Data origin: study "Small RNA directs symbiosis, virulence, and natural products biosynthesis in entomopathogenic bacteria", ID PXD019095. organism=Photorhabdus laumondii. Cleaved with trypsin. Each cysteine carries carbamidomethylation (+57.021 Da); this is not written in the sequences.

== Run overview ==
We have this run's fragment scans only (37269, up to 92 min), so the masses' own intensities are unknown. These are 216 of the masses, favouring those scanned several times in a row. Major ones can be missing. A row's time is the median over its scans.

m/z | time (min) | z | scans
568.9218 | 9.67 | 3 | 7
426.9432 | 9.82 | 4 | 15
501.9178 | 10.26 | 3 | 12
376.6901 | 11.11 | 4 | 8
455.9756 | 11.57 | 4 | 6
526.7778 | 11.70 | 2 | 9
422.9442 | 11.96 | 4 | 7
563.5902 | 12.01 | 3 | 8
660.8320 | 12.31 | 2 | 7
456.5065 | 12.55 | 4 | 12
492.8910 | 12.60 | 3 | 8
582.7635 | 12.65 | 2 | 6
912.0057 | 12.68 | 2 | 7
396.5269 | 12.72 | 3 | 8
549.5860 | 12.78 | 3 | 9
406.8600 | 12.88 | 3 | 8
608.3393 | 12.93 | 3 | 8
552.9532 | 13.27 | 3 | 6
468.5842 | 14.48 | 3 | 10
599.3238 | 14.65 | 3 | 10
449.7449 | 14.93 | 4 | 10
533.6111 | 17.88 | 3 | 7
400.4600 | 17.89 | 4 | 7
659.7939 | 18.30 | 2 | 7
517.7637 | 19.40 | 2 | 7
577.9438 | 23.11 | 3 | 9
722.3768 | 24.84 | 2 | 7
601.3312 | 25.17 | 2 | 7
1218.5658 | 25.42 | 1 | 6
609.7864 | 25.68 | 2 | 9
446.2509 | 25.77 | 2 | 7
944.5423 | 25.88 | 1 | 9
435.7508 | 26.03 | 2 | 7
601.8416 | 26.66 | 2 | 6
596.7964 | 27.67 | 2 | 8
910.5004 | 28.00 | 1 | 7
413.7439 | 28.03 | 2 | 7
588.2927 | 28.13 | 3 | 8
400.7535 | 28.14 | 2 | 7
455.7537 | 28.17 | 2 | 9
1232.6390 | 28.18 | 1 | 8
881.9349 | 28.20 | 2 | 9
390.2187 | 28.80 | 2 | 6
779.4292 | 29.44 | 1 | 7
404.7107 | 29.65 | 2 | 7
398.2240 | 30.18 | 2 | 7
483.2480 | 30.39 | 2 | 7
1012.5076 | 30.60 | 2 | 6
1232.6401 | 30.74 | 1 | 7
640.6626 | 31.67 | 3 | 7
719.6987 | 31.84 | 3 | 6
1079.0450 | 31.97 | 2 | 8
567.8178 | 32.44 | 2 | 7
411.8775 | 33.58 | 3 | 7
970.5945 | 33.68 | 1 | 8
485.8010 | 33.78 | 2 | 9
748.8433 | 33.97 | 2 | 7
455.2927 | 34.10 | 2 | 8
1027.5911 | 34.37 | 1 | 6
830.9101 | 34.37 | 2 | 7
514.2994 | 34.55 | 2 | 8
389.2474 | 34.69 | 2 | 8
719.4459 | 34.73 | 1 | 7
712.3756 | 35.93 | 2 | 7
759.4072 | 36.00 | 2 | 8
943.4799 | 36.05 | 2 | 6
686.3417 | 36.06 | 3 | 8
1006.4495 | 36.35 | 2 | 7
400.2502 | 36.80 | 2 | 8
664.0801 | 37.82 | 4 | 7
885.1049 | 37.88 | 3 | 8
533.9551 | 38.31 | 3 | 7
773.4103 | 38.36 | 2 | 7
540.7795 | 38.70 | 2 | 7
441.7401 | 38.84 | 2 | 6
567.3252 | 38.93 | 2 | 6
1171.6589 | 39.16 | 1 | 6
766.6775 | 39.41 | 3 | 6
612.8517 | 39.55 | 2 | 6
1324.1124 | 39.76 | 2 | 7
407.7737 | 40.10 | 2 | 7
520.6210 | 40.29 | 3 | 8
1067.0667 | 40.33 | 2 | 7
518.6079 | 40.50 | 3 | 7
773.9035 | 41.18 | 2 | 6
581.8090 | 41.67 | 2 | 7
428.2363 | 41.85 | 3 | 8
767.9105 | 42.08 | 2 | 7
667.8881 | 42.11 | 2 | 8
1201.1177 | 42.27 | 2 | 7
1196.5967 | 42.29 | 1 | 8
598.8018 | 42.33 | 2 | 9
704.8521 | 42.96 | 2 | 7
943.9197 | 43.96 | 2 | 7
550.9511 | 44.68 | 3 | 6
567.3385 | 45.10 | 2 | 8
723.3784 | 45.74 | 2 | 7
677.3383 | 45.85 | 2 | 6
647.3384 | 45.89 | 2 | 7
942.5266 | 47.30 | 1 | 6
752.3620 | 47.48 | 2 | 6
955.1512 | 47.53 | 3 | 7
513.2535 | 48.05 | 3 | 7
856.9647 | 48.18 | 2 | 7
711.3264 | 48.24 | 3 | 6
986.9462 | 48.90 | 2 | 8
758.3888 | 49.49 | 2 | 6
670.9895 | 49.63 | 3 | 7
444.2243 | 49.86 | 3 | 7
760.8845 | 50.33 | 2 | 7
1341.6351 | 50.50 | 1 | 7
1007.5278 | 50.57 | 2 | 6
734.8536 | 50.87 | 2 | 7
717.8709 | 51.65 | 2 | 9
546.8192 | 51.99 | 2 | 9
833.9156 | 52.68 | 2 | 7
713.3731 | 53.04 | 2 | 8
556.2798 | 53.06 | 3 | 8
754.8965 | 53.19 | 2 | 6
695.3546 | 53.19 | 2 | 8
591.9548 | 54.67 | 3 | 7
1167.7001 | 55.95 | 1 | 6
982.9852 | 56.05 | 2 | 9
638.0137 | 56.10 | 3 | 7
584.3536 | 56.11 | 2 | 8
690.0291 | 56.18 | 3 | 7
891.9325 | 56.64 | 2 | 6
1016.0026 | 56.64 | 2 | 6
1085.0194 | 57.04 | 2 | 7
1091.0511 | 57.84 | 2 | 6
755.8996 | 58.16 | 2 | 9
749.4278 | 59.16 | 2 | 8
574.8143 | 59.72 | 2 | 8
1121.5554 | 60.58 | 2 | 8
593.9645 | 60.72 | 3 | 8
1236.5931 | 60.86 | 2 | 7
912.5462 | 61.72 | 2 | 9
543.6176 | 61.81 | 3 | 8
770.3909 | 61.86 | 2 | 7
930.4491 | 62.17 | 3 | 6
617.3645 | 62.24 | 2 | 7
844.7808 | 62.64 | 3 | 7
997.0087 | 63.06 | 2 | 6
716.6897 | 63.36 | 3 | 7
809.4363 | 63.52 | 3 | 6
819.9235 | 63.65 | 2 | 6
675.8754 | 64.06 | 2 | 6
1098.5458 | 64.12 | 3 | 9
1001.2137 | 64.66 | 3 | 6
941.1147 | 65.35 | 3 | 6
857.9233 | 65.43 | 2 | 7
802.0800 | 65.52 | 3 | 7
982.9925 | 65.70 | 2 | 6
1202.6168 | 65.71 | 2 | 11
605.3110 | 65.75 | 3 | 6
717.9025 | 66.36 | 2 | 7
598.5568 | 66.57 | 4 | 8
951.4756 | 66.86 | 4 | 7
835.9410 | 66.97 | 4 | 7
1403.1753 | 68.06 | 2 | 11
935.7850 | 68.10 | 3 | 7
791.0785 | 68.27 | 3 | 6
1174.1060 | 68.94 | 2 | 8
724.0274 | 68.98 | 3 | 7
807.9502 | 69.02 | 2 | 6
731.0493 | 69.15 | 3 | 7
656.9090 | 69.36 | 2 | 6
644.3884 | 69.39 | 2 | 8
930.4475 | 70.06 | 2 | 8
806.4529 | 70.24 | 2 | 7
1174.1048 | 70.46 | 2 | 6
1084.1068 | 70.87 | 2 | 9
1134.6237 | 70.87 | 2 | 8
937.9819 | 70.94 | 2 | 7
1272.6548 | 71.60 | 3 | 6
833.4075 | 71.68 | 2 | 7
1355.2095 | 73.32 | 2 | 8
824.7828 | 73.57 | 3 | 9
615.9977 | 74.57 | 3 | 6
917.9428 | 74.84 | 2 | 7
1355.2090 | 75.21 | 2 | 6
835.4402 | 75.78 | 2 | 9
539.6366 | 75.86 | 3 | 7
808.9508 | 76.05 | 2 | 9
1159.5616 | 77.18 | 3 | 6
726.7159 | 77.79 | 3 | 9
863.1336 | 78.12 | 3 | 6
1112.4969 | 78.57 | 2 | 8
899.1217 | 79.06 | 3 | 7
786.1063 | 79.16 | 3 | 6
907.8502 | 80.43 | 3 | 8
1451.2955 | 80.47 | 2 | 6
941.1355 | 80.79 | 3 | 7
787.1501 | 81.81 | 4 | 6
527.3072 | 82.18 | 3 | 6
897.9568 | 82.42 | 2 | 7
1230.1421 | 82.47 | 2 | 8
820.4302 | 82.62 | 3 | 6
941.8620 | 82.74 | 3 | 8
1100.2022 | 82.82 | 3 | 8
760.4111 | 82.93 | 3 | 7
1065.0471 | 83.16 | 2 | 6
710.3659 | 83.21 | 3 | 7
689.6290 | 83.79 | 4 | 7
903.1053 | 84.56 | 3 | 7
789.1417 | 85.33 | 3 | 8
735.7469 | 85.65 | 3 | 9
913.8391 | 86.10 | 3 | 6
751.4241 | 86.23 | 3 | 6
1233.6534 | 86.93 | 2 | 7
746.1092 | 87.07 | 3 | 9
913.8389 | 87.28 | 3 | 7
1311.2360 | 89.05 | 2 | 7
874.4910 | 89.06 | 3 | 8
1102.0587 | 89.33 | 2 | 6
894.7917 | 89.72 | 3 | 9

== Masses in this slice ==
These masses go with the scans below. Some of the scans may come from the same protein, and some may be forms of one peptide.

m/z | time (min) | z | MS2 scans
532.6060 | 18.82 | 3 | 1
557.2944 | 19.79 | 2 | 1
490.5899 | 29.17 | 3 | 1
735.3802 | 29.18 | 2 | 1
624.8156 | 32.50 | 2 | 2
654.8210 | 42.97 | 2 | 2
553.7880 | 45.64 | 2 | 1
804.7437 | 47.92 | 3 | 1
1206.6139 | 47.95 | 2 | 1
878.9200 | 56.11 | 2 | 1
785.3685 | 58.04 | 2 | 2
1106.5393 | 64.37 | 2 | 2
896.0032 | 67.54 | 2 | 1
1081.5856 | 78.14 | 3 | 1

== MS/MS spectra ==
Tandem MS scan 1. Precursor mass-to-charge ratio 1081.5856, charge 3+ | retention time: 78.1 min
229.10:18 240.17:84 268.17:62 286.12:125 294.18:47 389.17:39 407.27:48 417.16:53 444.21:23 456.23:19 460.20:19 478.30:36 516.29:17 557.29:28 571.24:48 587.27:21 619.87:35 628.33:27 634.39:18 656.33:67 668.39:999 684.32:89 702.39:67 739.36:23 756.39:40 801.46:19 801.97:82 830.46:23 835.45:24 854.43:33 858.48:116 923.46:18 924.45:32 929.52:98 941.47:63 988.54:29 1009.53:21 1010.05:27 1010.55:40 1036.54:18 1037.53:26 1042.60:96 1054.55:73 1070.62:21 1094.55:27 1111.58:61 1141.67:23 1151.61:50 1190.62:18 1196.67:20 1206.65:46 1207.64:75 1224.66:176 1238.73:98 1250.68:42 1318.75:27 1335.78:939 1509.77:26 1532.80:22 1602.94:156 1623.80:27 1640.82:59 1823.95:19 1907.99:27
Peptide: LSENLAQGQIGLPMGMPGIPPVLAGVSVNNLR (99%)
Assigned peaks: 516.29 y4 | 702.39 y6 | 801.46 y7 | 858.48 y8 | 929.52 y9 | 1042.60 y10 | 1141.67 y11 | 1238.73 y12 | 619.87 y12²⁺ | 1335.78 y13 | 668.39 y13²⁺ | 1602.94 y16 | 801.97 y16²⁺ | 1010.05 y20²⁺ | 444.21 b4 | 557.29 b5 | 628.33 b6 | 756.39 b7 | 941.47 b9 | 1054.55 b10 | 1111.58 b11 | 1224.66 b12 | 1509.77 b15 | 1640.82 b16 | 1907.99 b19 | 1318.75 y13-NH3 | 739.36 b7-NH3 | 923.46 b9-H2O | 924.45 b9-NH3 | 1036.54 b10-H2O | 1037.53 b10-NH3 | 1094.55 b11-NH3 | 1206.65 b12-H2O | 1207.64 b12-NH3 | 1623.80 b16-NH3 | 1196.67 a12 | 229.10 internal-PM | 268.17 internal-GLP | 286.12 internal-PMG | 294.18 internal-PPV | 407.27 internal-IPPV | 417.16 internal-PMGM | 478.30 internal-PPVLA | 571.24 internal-PMGMPG | 1010.55 y20²⁺+i

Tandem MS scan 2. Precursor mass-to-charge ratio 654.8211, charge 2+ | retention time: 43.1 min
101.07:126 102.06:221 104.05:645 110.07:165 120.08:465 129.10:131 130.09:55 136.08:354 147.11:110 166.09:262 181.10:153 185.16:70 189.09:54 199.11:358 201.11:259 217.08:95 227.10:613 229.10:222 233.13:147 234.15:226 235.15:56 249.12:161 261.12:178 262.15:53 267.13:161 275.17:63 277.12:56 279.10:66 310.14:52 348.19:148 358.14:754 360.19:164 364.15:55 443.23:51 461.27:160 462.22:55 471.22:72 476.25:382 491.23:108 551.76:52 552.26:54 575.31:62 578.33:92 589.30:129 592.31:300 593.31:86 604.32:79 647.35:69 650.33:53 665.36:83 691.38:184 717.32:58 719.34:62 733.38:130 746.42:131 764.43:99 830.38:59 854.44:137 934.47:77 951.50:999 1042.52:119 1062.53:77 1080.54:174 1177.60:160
Peptide: MPEPYVMLNSK (99%)
Assigned peaks: 147.11 y1 | 234.15 y2 | 348.19 y3 | 461.27 y4 | 592.31 y5 | 691.38 y6 | 854.44 y7 | 951.50 y8 | 476.25 y8²⁺ | 1080.54 y9 | 1177.60 y10 | 589.30 y10²⁺ | 229.10 b2 | 358.14 b3 | 717.32 b6 | 129.10 y1-H2O | 130.09 y1-NH3 | 934.47 y8-NH3 | 1062.53 y9-H2O | 201.11 a2 | 199.11 internal-PE-CO | 227.10 internal-PE | 233.13 internal-PY-CO | 261.12 internal-PY | 360.19 internal-PYV | 491.23 internal-PYVM | 604.32 internal-PYVML | 102.06 immonium E | 104.05 immonium M | 136.08 immonium Y | 235.15 y2+i | 593.31 y5+i

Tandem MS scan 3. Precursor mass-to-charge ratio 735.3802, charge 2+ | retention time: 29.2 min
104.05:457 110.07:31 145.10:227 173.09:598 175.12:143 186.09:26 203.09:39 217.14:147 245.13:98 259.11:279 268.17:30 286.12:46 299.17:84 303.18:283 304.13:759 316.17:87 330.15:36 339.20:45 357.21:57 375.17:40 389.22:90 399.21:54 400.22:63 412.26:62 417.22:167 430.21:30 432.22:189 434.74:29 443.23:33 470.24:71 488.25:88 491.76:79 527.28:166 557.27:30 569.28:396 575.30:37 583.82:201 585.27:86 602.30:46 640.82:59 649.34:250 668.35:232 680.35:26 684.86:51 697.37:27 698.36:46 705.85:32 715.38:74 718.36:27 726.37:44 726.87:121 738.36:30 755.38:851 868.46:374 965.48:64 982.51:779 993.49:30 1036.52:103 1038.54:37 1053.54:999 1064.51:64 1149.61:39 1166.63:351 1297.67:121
Peptide: TAMLANLSVHEQR (50%); alternatively TAMLANISVHEQR (50%)
Assigned peaks, assuming the first: 175.12 y1 | 303.18 y2 | 432.22 y3 | 569.28 y4 | 668.35 y5 | 755.38 y6 | 868.46 y7 | 434.74 y7²⁺ | 982.51 y8 | 491.76 y8²⁺ | 1053.54 y9 | 527.28 y9²⁺ | 1166.63 y10 | 583.82 y10²⁺ | 1297.67 y11 | 649.34 y11²⁺ | 684.86 y12²⁺ | 173.09 b2 | 304.13 b3 | 417.22 b4 | 488.25 b5 | 602.30 b6 | 715.38 b7 | 1038.54 b10 | 738.36 y6-NH3 | 965.48 y8-NH3 | 1036.52 y9-NH3 | 640.82 y11-NH3²⁺ | 286.12 b3-H2O | 399.21 b4-H2O | 470.24 b5-H2O | 585.27 b6-NH3 | 697.37 b7-H2O | 698.36 b7-NH3 | 145.10 a2 | 389.22 a4 | 726.37 precursor-H2O²⁺ | 726.87 precursor-NH3²⁺ | 186.09 internal-AN | 203.09 internal-AM | 217.14 internal-ML-CO | 245.13 internal-ML | 299.17 internal-LAN | 316.17 internal-AML | 412.26 internal-LANL | 430.21 internal-MLAN | 104.05 immonium M | 110.07 immonium H

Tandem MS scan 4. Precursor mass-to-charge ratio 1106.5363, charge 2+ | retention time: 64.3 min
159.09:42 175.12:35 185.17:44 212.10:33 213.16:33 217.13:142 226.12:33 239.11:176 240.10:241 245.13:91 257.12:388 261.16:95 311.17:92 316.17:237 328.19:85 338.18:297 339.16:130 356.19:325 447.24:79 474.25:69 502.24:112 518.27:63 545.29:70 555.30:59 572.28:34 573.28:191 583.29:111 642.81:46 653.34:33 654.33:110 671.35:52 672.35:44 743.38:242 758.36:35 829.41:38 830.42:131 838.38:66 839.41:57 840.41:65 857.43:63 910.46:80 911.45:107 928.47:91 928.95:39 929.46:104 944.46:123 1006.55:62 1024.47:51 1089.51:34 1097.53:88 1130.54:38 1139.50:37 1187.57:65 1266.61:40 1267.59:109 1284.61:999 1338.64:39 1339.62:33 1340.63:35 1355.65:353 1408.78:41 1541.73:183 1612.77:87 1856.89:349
Peptide: QQVPFAWAPGWNSPQAWNK (99%)
Assigned peaks: 261.16 y2 | 447.24 y3 | 518.27 y4 | 743.38 y6 | 830.42 y7 | 944.46 y8 | 1130.54 y9 | 1187.57 y10 | 1284.61 y11 | 642.81 y11²⁺ | 1355.65 y12 | 1541.73 y13 | 1612.77 y14 | 1856.89 y16 | 928.95 y16²⁺ | 257.12 b2 | 356.19 b3 | 671.35 b6 | 857.43 b7 | 928.47 b8 | 1266.61 y11-H2O | 1267.59 y11-NH3 | 239.11 b2-H2O | 240.10 b2-NH3 | 338.18 b3-H2O | 339.16 b3-NH3 | 583.29 b5-NH3 | 653.34 b6-H2O | 654.33 b6-NH3 | 840.41 b7-NH3 | 910.46 b8-H2O | 1097.53 precursor-H2O²⁺ | 217.13 internal-PF-CO | 226.12 internal-PQ | 245.13 internal-PF | 316.17 internal-PFA | 502.24 internal-PFAW | 573.28 internal-PFAWA | 159.09 immonium W | 672.35 b6+i | 929.46 b8+i

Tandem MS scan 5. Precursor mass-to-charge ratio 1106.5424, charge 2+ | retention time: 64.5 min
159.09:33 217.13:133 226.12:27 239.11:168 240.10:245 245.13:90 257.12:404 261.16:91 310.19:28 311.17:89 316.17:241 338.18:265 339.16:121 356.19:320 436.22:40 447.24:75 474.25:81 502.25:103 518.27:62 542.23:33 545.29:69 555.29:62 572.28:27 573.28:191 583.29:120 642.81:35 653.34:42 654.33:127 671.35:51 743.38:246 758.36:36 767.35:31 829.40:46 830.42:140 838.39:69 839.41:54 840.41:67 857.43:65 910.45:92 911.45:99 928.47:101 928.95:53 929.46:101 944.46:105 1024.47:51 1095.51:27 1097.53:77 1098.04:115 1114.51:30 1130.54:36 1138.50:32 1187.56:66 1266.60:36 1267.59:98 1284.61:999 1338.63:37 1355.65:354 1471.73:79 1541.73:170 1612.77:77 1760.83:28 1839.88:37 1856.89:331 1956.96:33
Same precursor as scan 4 and at about the same time. Recurring here: that scan's y10, y11, y11²⁺, y12, y13, y14, y16 and y16²⁺.
Peptide: QQVPFAWAPGWNSPQAWNK (99%)
Assigned peaks: 261.16 y2 | 447.24 y3 | 518.27 y4 | 743.38 y6 | 830.42 y7 | 944.46 y8 | 1130.54 y9 | 1187.56 y10 | 1284.61 y11 | 642.81 y11²⁺ | 1355.65 y12 | 1541.73 y13 | 1612.77 y14 | 1856.89 y16 | 928.95 y16²⁺ | 257.12 b2 | 356.19 b3 | 671.35 b6 | 857.43 b7 | 928.47 b8 | 1266.60 y11-H2O | 1267.59 y11-NH3 | 1338.63 y12-NH3 | 239.11 b2-H2O | 240.10 b2-NH3 | 338.18 b3-H2O | 339.16 b3-NH3 | 436.22 b4-NH3 | 583.29 b5-NH3 | 653.34 b6-H2O | 654.33 b6-NH3 | 840.41 b7-NH3 | 910.45 b8-H2O | 911.45 b8-NH3 | 1097.53 precursor-H2O²⁺ | 1098.04 precursor-NH3²⁺ | 217.13 internal-PF-CO | 226.12 internal-PQ | 245.13 internal-PF | 316.17 internal-PFA | 502.25 internal-PFAW | 542.23 internal-PGWNS | 573.28 internal-PFAWA | 159.09 immonium W | 929.46 y16²⁺+i

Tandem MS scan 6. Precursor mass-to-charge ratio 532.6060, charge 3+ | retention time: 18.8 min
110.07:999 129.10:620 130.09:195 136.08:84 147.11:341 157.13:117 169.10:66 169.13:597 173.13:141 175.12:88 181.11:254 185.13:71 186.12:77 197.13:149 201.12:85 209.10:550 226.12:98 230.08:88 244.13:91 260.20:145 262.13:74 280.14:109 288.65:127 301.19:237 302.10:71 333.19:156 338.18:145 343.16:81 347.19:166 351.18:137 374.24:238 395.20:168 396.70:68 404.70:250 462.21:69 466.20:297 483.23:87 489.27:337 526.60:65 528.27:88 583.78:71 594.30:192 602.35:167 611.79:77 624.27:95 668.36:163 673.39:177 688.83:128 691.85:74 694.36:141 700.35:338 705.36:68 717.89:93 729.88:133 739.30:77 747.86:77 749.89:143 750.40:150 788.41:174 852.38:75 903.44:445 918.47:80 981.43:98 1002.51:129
Peptide: HAAADKVDDALN[+0.9840]NLK (95%)
Assigned peaks: 147.11 y1 | 260.20 y2 | 374.24 y3 | 489.27 y4 | 602.35 y5 | 673.39 y6 | 788.41 y7 | 903.44 y8 | 1002.51 y9 | 694.36 y13²⁺ | 729.88 y14²⁺ | 209.10 b2 | 280.14 b3 | 351.18 b4 | 466.20 b5 | 594.30 b6 | 347.19 b7²⁺ | 404.70 b8²⁺ | 462.21 b9²⁺ | 611.79 b12²⁺ | 129.10 y1-H2O | 130.09 y1-NH3 | 262.13 b3-H2O | 288.65 b6-H2O²⁺ | 338.18 b7-H2O²⁺ | 181.11 a2 | 526.60 precursor-H2O³⁺ | 157.13 internal-AL-CO | 185.13 internal-AL | 230.08 internal-N[+0.9840]N | 244.13 internal-DK | 302.10 internal-DDA | 343.16 internal-LN[+0.9840]N | 110.07 immonium H

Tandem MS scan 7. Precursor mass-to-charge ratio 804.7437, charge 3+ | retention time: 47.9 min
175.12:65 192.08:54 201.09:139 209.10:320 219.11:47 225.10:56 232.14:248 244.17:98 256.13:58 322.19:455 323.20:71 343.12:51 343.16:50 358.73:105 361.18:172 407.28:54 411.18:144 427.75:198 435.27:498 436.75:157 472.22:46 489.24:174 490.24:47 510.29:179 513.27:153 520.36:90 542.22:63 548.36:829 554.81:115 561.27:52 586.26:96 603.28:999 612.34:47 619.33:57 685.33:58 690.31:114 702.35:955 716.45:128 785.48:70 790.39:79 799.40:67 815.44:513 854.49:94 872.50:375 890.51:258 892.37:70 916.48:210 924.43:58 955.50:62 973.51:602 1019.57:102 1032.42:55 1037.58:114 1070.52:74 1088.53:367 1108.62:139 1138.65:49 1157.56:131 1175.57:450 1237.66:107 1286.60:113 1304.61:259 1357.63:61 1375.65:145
Peptide: AHLILPASSFAESDGTLVNQEGR (99%)
Assigned peaks: 175.12 y1 | 232.14 y2 | 361.18 y3 | 489.24 y4 | 603.28 y5 | 702.35 y6 | 815.44 y7 | 916.48 y8 | 973.51 y9 | 1088.53 y10 | 1175.57 y11 | 1304.61 y12 | 1375.65 y13 | 209.10 b2 | 322.19 b3 | 435.27 b4 | 548.36 b5 | 323.20 b6²⁺ | 716.45 b7 | 358.73 b7²⁺ | 890.51 b9 | 1037.58 b10 | 1108.62 b11 | 554.81 b11²⁺ | 1237.66 b12 | 619.33 b12²⁺ | 799.40 b16²⁺ | 472.22 y4-NH3 | 586.26 y5-NH3 | 685.33 y6-NH3 | 955.50 y9-H2O | 1070.52 y10-H2O | 1157.56 y11-H2O | 1286.60 y12-H2O | 1357.63 y13-H2O | 924.43 y18-NH3²⁺ | 872.50 b9-H2O | 436.75 b9-H2O²⁺ | 1019.57 b10-H2O | 510.29 b10-H2O²⁺ | 790.39 b16-H2O²⁺ | 407.28 a4 | 520.36 a5 | 201.09 internal-AE | 219.11 internal-FA | 256.13 internal-PAS | 343.16 internal-PASS | 490.24 internal-PASSF | 561.27 internal-PASSFA

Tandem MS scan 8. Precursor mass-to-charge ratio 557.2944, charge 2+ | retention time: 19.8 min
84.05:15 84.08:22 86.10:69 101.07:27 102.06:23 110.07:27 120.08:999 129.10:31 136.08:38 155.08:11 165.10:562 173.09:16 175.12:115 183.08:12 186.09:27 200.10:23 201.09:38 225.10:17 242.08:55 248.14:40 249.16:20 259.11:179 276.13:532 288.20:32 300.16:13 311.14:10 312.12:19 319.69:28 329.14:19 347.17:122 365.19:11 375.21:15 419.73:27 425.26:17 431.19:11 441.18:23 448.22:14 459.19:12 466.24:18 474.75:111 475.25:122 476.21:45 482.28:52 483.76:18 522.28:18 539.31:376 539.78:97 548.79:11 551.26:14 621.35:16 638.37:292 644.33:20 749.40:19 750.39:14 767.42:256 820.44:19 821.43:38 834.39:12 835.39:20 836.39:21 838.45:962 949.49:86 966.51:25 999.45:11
Peptide: FQAEVGGHLR (99%)
Assigned peaks: 175.12 y1 | 288.20 y2 | 425.26 y3 | 482.28 y4 | 539.31 y5 | 638.37 y6 | 319.69 y6²⁺ | 767.42 y7 | 838.45 y8 | 419.73 y8²⁺ | 966.51 y9 | 483.76 y9²⁺ | 276.13 b2 | 347.17 b3 | 476.21 b4 | 621.35 y6-NH3 | 749.40 y7-H2O | 750.39 y7-NH3 | 375.21 y7-H2O²⁺ | 820.44 y8-H2O | 821.43 y8-NH3 | 949.49 y9-NH3 | 474.75 y9-H2O²⁺ | 475.25 y9-NH3²⁺ | 259.11 b2-NH3 | 459.19 b4-NH3 | 248.14 a2 | 448.22 a4 | 173.09 internal-AE-CO | 183.08 internal-AE-H2O | 200.10 internal-QA | 201.09 internal-AE | 300.16 internal-AEV | 311.14 internal-QAE-H2O | 329.14 internal-QAE | 365.19 internal-GGHL | 84.05 immonium E-H2O | 86.10 immonium L/I | 101.07 immonium Q | 102.06 immonium E | 110.07 immonium H | 120.08 immonium F

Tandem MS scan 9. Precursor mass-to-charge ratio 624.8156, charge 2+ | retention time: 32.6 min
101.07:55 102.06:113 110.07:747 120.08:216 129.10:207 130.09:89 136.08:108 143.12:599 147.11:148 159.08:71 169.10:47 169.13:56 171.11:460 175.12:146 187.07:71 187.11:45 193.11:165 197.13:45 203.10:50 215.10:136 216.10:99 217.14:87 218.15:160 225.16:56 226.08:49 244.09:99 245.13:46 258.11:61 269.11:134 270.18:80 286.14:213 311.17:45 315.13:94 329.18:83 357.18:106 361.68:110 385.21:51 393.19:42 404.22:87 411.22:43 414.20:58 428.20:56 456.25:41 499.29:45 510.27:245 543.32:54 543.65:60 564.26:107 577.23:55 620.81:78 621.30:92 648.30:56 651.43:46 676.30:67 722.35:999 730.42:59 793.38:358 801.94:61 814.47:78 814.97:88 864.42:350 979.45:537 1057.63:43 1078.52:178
Peptide: GIVDAAPDSTFR (99%)
Assigned peaks: 175.12 y1 | 510.27 y4 | 722.35 y6 | 361.68 y6²⁺ | 793.38 y7 | 864.42 y8 | 979.45 y9 | 1078.52 y10 | 171.11 b2 | 270.18 b3 | 385.21 b4 | 456.25 b5 | 143.12 a2 | 159.08 internal-DA-CO | 169.10 internal-AP | 187.07 internal-DA | 187.11 internal-VD-CO | 215.10 internal-VD | 258.11 internal-DAA | 286.14 internal-VDA | 357.18 internal-VDAA | 120.08 immonium F

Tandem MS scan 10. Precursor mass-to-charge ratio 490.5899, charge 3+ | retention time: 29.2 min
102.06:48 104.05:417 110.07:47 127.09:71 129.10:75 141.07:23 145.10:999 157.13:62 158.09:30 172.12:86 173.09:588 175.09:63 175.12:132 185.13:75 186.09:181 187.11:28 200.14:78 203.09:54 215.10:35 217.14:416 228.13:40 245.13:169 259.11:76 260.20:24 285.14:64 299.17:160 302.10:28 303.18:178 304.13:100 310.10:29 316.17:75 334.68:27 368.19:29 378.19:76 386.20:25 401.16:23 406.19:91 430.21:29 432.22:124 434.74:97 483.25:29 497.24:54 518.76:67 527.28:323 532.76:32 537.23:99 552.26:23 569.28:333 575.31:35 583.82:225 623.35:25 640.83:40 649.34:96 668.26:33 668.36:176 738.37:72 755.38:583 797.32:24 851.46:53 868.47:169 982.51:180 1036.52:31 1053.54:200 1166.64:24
Peptide: TAMLANLSVHEQR (50%); alternatively TAMLANISVHEQR (50%)
Assigned peaks, assuming the first: 175.12 y1 | 303.18 y2 | 432.22 y3 | 569.28 y4 | 285.14 y4²⁺ | 334.68 y5²⁺ | 755.38 y6 | 378.19 y6²⁺ | 868.47 y7 | 434.74 y7²⁺ | 982.51 y8 | 1053.54 y9 | 527.28 y9²⁺ | 1166.64 y10 | 583.82 y10²⁺ | 649.34 y11²⁺ | 173.09 b2 | 304.13 b3 | 158.09 y1-NH3 | 552.26 y4-NH3 | 483.25 y8-NH3²⁺ | 1036.52 y9-NH3 | 518.76 y9-NH3²⁺ | 640.83 y11-NH3²⁺ | 145.10 a2 | 157.13 internal-LA-CO | 175.09 internal-AM-CO | 185.13 internal-LA | 186.09 internal-AN | 187.11 internal-SV | 200.14 internal-NL-CO | 203.09 internal-AM | 217.14 internal-ML-CO | 228.13 internal-NL | 245.13 internal-ML | 299.17 internal-LAN | 316.17 internal-AML | 386.20 internal-ANLS | 430.21 internal-MLAN | 102.06 immonium E | 104.05 immonium M | 110.07 immonium H

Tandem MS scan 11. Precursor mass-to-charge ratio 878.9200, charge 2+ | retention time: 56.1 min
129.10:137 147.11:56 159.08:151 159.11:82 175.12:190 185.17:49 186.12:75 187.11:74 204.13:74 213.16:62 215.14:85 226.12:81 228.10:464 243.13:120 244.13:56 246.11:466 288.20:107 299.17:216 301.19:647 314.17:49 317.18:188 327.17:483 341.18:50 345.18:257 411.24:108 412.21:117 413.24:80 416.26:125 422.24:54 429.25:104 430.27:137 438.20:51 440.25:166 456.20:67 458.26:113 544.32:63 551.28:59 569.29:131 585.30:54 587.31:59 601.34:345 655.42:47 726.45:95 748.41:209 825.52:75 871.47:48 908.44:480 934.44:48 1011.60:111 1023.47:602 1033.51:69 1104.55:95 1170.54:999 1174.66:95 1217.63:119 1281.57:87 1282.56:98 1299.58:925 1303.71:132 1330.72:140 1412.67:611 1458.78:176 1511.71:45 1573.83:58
Peptide: TGSVLEFDCFGQQLR (99%)
Assigned peaks: 175.12 y1 | 288.20 y2 | 416.26 y3 | 544.32 y4 | 601.34 y5 | 748.41 y6 | 908.44 y7 | 1023.47 y8 | 1170.54 y9 | 1299.58 y10 | 1412.67 y11 | 159.08 b2 | 246.11 b3 | 345.18 b4 | 458.26 b5 | 587.31 b6 | 1281.57 y10-H2O | 1282.56 y10-NH3 | 228.10 b3-H2O | 327.17 b4-H2O | 440.25 b5-H2O | 569.29 b6-H2O | 317.18 a4 | 430.27 a5 | 159.11 internal-SV-CO | 185.17 internal-VL-CO | 187.11 internal-SV | 213.16 internal-VL | 215.14 internal-LE-CO | 226.12 internal-GSV-H2O | 243.13 internal-LE | 244.13 internal-GSV

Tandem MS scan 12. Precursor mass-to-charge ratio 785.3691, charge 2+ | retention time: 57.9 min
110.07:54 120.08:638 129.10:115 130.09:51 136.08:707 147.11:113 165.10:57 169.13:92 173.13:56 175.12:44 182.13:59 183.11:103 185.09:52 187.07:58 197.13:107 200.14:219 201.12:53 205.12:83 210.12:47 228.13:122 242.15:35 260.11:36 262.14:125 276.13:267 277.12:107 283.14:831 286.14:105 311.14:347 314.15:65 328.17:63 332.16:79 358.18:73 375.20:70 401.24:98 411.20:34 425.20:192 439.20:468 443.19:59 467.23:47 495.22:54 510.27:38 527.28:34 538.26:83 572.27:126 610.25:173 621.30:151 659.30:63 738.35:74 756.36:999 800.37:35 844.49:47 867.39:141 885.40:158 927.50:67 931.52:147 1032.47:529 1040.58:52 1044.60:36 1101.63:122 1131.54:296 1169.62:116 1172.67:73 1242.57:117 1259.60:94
Peptide: YFQVFEPSFYDK (99%)
Assigned peaks: 147.11 y1 | 262.14 y2 | 425.20 y3 | 572.27 y4 | 659.30 y5 | 756.36 y6 | 885.40 y7 | 1032.47 y8 | 1131.54 y9 | 1259.60 y10 | 311.14 b2 | 439.20 b3 | 538.26 b4 | 129.10 y1-H2O | 130.09 y1-NH3 | 738.35 y6-H2O | 867.39 y7-H2O | 1242.57 y10-NH3 | 621.30 y10-H2O²⁺ | 283.14 a2 | 411.20 a3 | 510.27 a4 | 185.09 internal-PS | 200.14 internal-QV-CO | 228.13 internal-QV | 276.13 internal-FQ | 277.12 internal-FE | 314.15 internal-PSF-H2O | 332.16 internal-PSF | 375.20 internal-FQV | 495.22 internal-PSFY | 610.25 internal-PSFYD | 120.08 immonium F | 136.08 immonium Y

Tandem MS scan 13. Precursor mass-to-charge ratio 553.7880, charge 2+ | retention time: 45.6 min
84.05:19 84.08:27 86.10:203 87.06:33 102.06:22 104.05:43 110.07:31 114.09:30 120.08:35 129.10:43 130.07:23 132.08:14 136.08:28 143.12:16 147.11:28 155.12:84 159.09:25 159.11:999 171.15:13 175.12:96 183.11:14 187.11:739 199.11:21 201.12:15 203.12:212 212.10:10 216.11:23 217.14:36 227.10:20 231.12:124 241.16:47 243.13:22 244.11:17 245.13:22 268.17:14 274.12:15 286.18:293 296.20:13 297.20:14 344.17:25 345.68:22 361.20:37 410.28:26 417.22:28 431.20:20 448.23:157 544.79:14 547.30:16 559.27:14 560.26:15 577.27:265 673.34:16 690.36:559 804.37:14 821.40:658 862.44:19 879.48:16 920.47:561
Peptide: SVVMLESWR (99%)
Assigned peaks: 175.12 y1 | 361.20 y2 | 448.23 y3 | 577.27 y4 | 690.36 y5 | 345.68 y5²⁺ | 821.40 y6 | 920.47 y7 | 187.11 b2 | 286.18 b3 | 417.22 b4 | 344.17 y2-NH3 | 431.20 y3-NH3 | 559.27 y4-H2O | 673.34 y5-NH3 | 804.37 y6-NH3 | 268.17 b3-H2O | 159.11 a2 | 203.12 internal-VM-CO | 217.14 internal-ML-CO | 231.12 internal-VM | 243.13 internal-LE | 245.13 internal-ML | 274.12 internal-SW | 84.05 immonium E-H2O | 86.10 immonium L/I | 102.06 immonium E | 104.05 immonium M | 159.09 immonium W

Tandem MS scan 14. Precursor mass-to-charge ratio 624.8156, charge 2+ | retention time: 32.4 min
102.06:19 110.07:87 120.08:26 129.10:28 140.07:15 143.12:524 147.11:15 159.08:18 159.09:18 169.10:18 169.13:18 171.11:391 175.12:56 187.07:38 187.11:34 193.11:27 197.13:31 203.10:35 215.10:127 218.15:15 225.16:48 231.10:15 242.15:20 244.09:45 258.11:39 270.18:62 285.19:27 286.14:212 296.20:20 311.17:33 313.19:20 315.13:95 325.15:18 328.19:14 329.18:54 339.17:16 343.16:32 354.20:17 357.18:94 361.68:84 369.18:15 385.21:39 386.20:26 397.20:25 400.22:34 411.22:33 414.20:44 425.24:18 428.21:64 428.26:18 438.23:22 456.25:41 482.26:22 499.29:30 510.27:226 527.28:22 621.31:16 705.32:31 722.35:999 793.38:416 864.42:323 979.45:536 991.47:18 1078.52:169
The same precursor as scan 9 and at about the same time. The peaks in common include scan 9's y1, y4, y6, y6²⁺, y7, y8, y9 and y10.
Peptide: GIVDAAPDSTFR (99%)
Assigned peaks: 175.12 y1 | 510.27 y4 | 722.35 y6 | 361.68 y6²⁺ | 793.38 y7 | 397.20 y7²⁺ | 864.42 y8 | 979.45 y9 | 1078.52 y10 | 171.11 b2 | 270.18 b3 | 385.21 b4 | 456.25 b5 | 527.28 b6 | 705.32 y6-NH3 | 438.23 b5-H2O | 143.12 a2 | 499.29 a6 | 159.08 internal-DA-CO | 169.10 internal-AP | 187.07 internal-DA | 187.11 internal-VD-CO | 215.10 internal-VD | 258.11 internal-DAA | 286.14 internal-VDA | 328.19 internal-IVD | 357.18 internal-VDAA | 120.08 immonium F

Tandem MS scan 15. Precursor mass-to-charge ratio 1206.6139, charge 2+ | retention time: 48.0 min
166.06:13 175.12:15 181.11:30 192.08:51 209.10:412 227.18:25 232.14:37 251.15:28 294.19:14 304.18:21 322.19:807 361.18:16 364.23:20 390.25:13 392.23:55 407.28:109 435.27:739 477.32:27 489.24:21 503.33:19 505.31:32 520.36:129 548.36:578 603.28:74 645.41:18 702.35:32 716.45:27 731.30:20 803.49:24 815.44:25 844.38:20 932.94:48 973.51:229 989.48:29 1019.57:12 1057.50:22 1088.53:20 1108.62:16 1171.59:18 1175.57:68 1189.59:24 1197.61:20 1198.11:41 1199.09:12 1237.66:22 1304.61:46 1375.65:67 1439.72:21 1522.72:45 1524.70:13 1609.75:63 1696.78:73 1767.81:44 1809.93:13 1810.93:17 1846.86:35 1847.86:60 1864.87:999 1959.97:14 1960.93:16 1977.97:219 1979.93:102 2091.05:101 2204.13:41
Same neutral mass as scan 7, at another charge and at about the same time. The peaks in common include scan 7's y5, y6, y7, y9, y10, y11, y12 and y13.
Peptide: AHLILPASSFAESDGTLVNQEGR (99%)
Assigned peaks: 175.12 y1 | 232.14 y2 | 361.18 y3 | 489.24 y4 | 603.28 y5 | 702.35 y6 | 815.44 y7 | 973.51 y9 | 1088.53 y10 | 1175.57 y11 | 1304.61 y12 | 1375.65 y13 | 1522.72 y14 | 1609.75 y15 | 1696.78 y16 | 1767.81 y17 | 1864.87 y18 | 932.94 y18²⁺ | 1977.97 y19 | 989.48 y19²⁺ | 2091.05 y20 | 2204.13 y21 | 209.10 b2 | 322.19 b3 | 435.27 b4 | 548.36 b5 | 645.41 b6 | 716.45 b7 | 803.49 b8 | 1108.62 b11 | 1237.66 b12 | 1439.72 b14 | 1809.93 b18 | 1846.86 y18-H2O | 1847.86 y18-NH3 | 1960.93 y19-NH3 | 304.18 b3-H2O | 1019.57 b10-H2O | 181.11 a2 | 294.19 a3 | 407.28 a4 | 520.36 a5 | 1197.61 precursor-H2O²⁺ | 1198.11 precursor-NH3²⁺ | 227.18 internal-LI | 251.15 internal-HL | 364.23 internal-HLI | 477.32 internal-HLIL | 1810.93 b18+i

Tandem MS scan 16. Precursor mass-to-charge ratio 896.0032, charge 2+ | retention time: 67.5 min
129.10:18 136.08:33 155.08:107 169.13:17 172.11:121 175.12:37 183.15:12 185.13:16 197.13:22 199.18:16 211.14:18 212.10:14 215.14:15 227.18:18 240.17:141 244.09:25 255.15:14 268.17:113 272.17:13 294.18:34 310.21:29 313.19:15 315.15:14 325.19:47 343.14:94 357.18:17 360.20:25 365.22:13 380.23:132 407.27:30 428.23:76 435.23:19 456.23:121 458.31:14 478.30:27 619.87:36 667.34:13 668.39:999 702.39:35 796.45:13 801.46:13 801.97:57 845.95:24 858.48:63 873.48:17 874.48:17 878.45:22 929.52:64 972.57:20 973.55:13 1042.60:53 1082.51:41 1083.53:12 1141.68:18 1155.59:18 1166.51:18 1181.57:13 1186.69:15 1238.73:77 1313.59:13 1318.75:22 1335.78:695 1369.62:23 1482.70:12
Against scan 1, the neutral mass is about 1451.74 Da lighter. Shared peaks include scan 1's y9, y10, y11, y12, y12²⁺, y13, y13²⁺ and y16²⁺.
Peptide: GMPGIPPVLAGVSVNNLR (99%)
Assigned peaks: 175.12 y1 | 702.39 y6 | 801.46 y7 | 858.48 y8 | 929.52 y9 | 1042.60 y10 | 1141.68 y11 | 1238.73 y12 | 619.87 y12²⁺ | 1335.78 y13 | 668.39 y13²⁺ | 801.97 y16²⁺ | 343.14 b4 | 456.23 b5 | 1318.75 y13-NH3 | 315.15 a4 | 428.23 a5 | 155.08 internal-PG | 169.13 internal-PV-CO | 183.15 internal-IP-CO | 185.13 internal-LA | 197.13 internal-PV | 211.14 internal-IP | 268.17 internal-PGI | 294.18 internal-PPV | 310.21 internal-PVL | 365.22 internal-PGIP | 407.27 internal-IPPV | 478.30 internal-PPVLA

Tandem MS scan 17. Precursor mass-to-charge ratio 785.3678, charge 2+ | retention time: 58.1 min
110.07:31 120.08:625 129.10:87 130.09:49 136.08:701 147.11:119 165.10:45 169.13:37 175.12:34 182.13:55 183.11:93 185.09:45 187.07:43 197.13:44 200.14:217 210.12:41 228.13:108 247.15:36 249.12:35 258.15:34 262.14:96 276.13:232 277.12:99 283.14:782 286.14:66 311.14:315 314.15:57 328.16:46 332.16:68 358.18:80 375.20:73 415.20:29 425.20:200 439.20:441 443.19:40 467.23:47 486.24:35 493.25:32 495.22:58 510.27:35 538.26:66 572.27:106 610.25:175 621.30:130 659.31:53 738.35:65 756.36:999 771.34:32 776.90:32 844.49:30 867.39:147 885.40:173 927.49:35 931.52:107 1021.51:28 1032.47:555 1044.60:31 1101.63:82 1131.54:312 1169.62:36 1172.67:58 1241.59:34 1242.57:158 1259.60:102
Same precursor as scan 12 and at about the same time. Shared peaks include scan 12's y3, y4, y5, y6, y7, y8, y9 and y10.
Peptide: YFQVFEPSFYDK (99%)
Assigned peaks: 147.11 y1 | 262.14 y2 | 425.20 y3 | 572.27 y4 | 659.31 y5 | 756.36 y6 | 885.40 y7 | 1032.47 y8 | 1131.54 y9 | 1259.60 y10 | 311.14 b2 | 439.20 b3 | 538.26 b4 | 129.10 y1-H2O | 130.09 y1-NH3 | 738.35 y6-H2O | 867.39 y7-H2O | 1241.59 y10-H2O | 1242.57 y10-NH3 | 621.30 y10-H2O²⁺ | 283.14 a2 | 510.27 a4 | 185.09 internal-PS | 200.14 internal-QV-CO | 228.13 internal-QV | 247.15 internal-VF | 249.12 internal-FE-CO | 276.13 internal-FQ | 277.12 internal-FE | 314.15 internal-PSF-H2O | 332.16 internal-PSF | 375.20 internal-FQV | 495.22 internal-PSFY | 610.25 internal-PSFYD | 120.08 immonium F | 136.08 immonium Y

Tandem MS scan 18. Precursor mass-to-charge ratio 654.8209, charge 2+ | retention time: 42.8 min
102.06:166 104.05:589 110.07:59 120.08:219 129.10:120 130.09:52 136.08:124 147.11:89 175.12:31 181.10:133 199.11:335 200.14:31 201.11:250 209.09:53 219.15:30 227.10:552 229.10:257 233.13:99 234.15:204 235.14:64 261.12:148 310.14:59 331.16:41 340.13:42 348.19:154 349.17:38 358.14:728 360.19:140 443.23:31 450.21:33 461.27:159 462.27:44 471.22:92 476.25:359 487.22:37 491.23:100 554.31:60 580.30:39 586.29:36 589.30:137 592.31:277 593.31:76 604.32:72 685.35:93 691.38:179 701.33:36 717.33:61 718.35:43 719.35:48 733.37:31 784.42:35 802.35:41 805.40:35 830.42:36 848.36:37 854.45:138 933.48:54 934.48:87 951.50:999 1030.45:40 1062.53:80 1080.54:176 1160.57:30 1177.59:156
The same precursor as scan 2 and at about the same time. Recurring here: scan 2's y5, y6, y7, y8, y8²⁺, y9, y10 and y10²⁺.
Peptide: MPEPYVMLNSK (99%)
Assigned peaks: 147.11 y1 | 234.15 y2 | 348.19 y3 | 461.27 y4 | 592.31 y5 | 691.38 y6 | 854.45 y7 | 951.50 y8 | 476.25 y8²⁺ | 1080.54 y9 | 1177.59 y10 | 589.30 y10²⁺ | 229.10 b2 | 358.14 b3 | 717.33 b6 | 848.36 b7 | 129.10 y1-H2O | 130.09 y1-NH3 | 331.16 y3-NH3 | 933.48 y8-H2O | 934.48 y8-NH3 | 1062.53 y9-H2O | 1160.57 y10-NH3 | 580.30 y10-H2O²⁺ | 340.13 b3-H2O | 201.11 a2 | 199.11 internal-PE-CO | 209.09 internal-PE-H2O | 227.10 internal-PE | 233.13 internal-PY-CO | 261.12 internal-PY | 360.19 internal-PYV | 487.22 internal-PEPY | 491.23 internal-PYVM | 586.29 internal-PEPYV | 604.32 internal-PYVML | 718.35 internal-PYVMLN | 102.06 immonium E | 104.05 immonium M | 136.08 immonium Y | 593.31 y5+i

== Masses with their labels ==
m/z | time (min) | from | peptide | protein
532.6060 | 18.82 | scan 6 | HAAADKVDDALN[+0.9840]NLK | nuoG
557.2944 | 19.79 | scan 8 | FQAEVGGHLR | nuoG
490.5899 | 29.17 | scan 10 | TAMLANLSVHEQR (I or L uncertain) | nuoG
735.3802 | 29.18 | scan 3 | TAMLANLSVHEQR (I or L uncertain) | nuoG
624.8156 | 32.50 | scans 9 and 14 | GIVDAAPDSTFR | nuoG
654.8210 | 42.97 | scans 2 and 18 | MPEPYVMLNSK | nuoG
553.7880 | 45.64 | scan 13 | SVVMLESWR | nuoG
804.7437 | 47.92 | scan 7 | AHLILPASSFAESDGTLVNQEGR | nuoG
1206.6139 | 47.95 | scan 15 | AHLILPASSFAESDGTLVNQEGR | nuoG
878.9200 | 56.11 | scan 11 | TGSVLEFDCFGQQLR | nuoG
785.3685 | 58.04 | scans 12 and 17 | YFQVFEPSFYDK | nuoG
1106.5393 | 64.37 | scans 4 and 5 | QQVPFAWAPGWNSPQAWNK | nuoG
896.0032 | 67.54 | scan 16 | GMPGIPPVLAGVSVNNLR | nuoG
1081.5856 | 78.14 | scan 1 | LSENLAQGQIGLPMGMPGIPPVLAGVSVNNLR | nuoG

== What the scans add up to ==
- Scans 1, 2, 3, 4, 5, 6, 7, 8, 9, 10, 11, 12, 13, 14, 15, 16, 17 and 18: 12 peptides of NADH-quinone oxidoreductase (nuoG, A0A6L9JWE0). These scans cover residues 574-588, 604-626, 630-650, 685-696, 713-725, 749-777, 835-845, 854-868 and 873-904 of its 908 residues.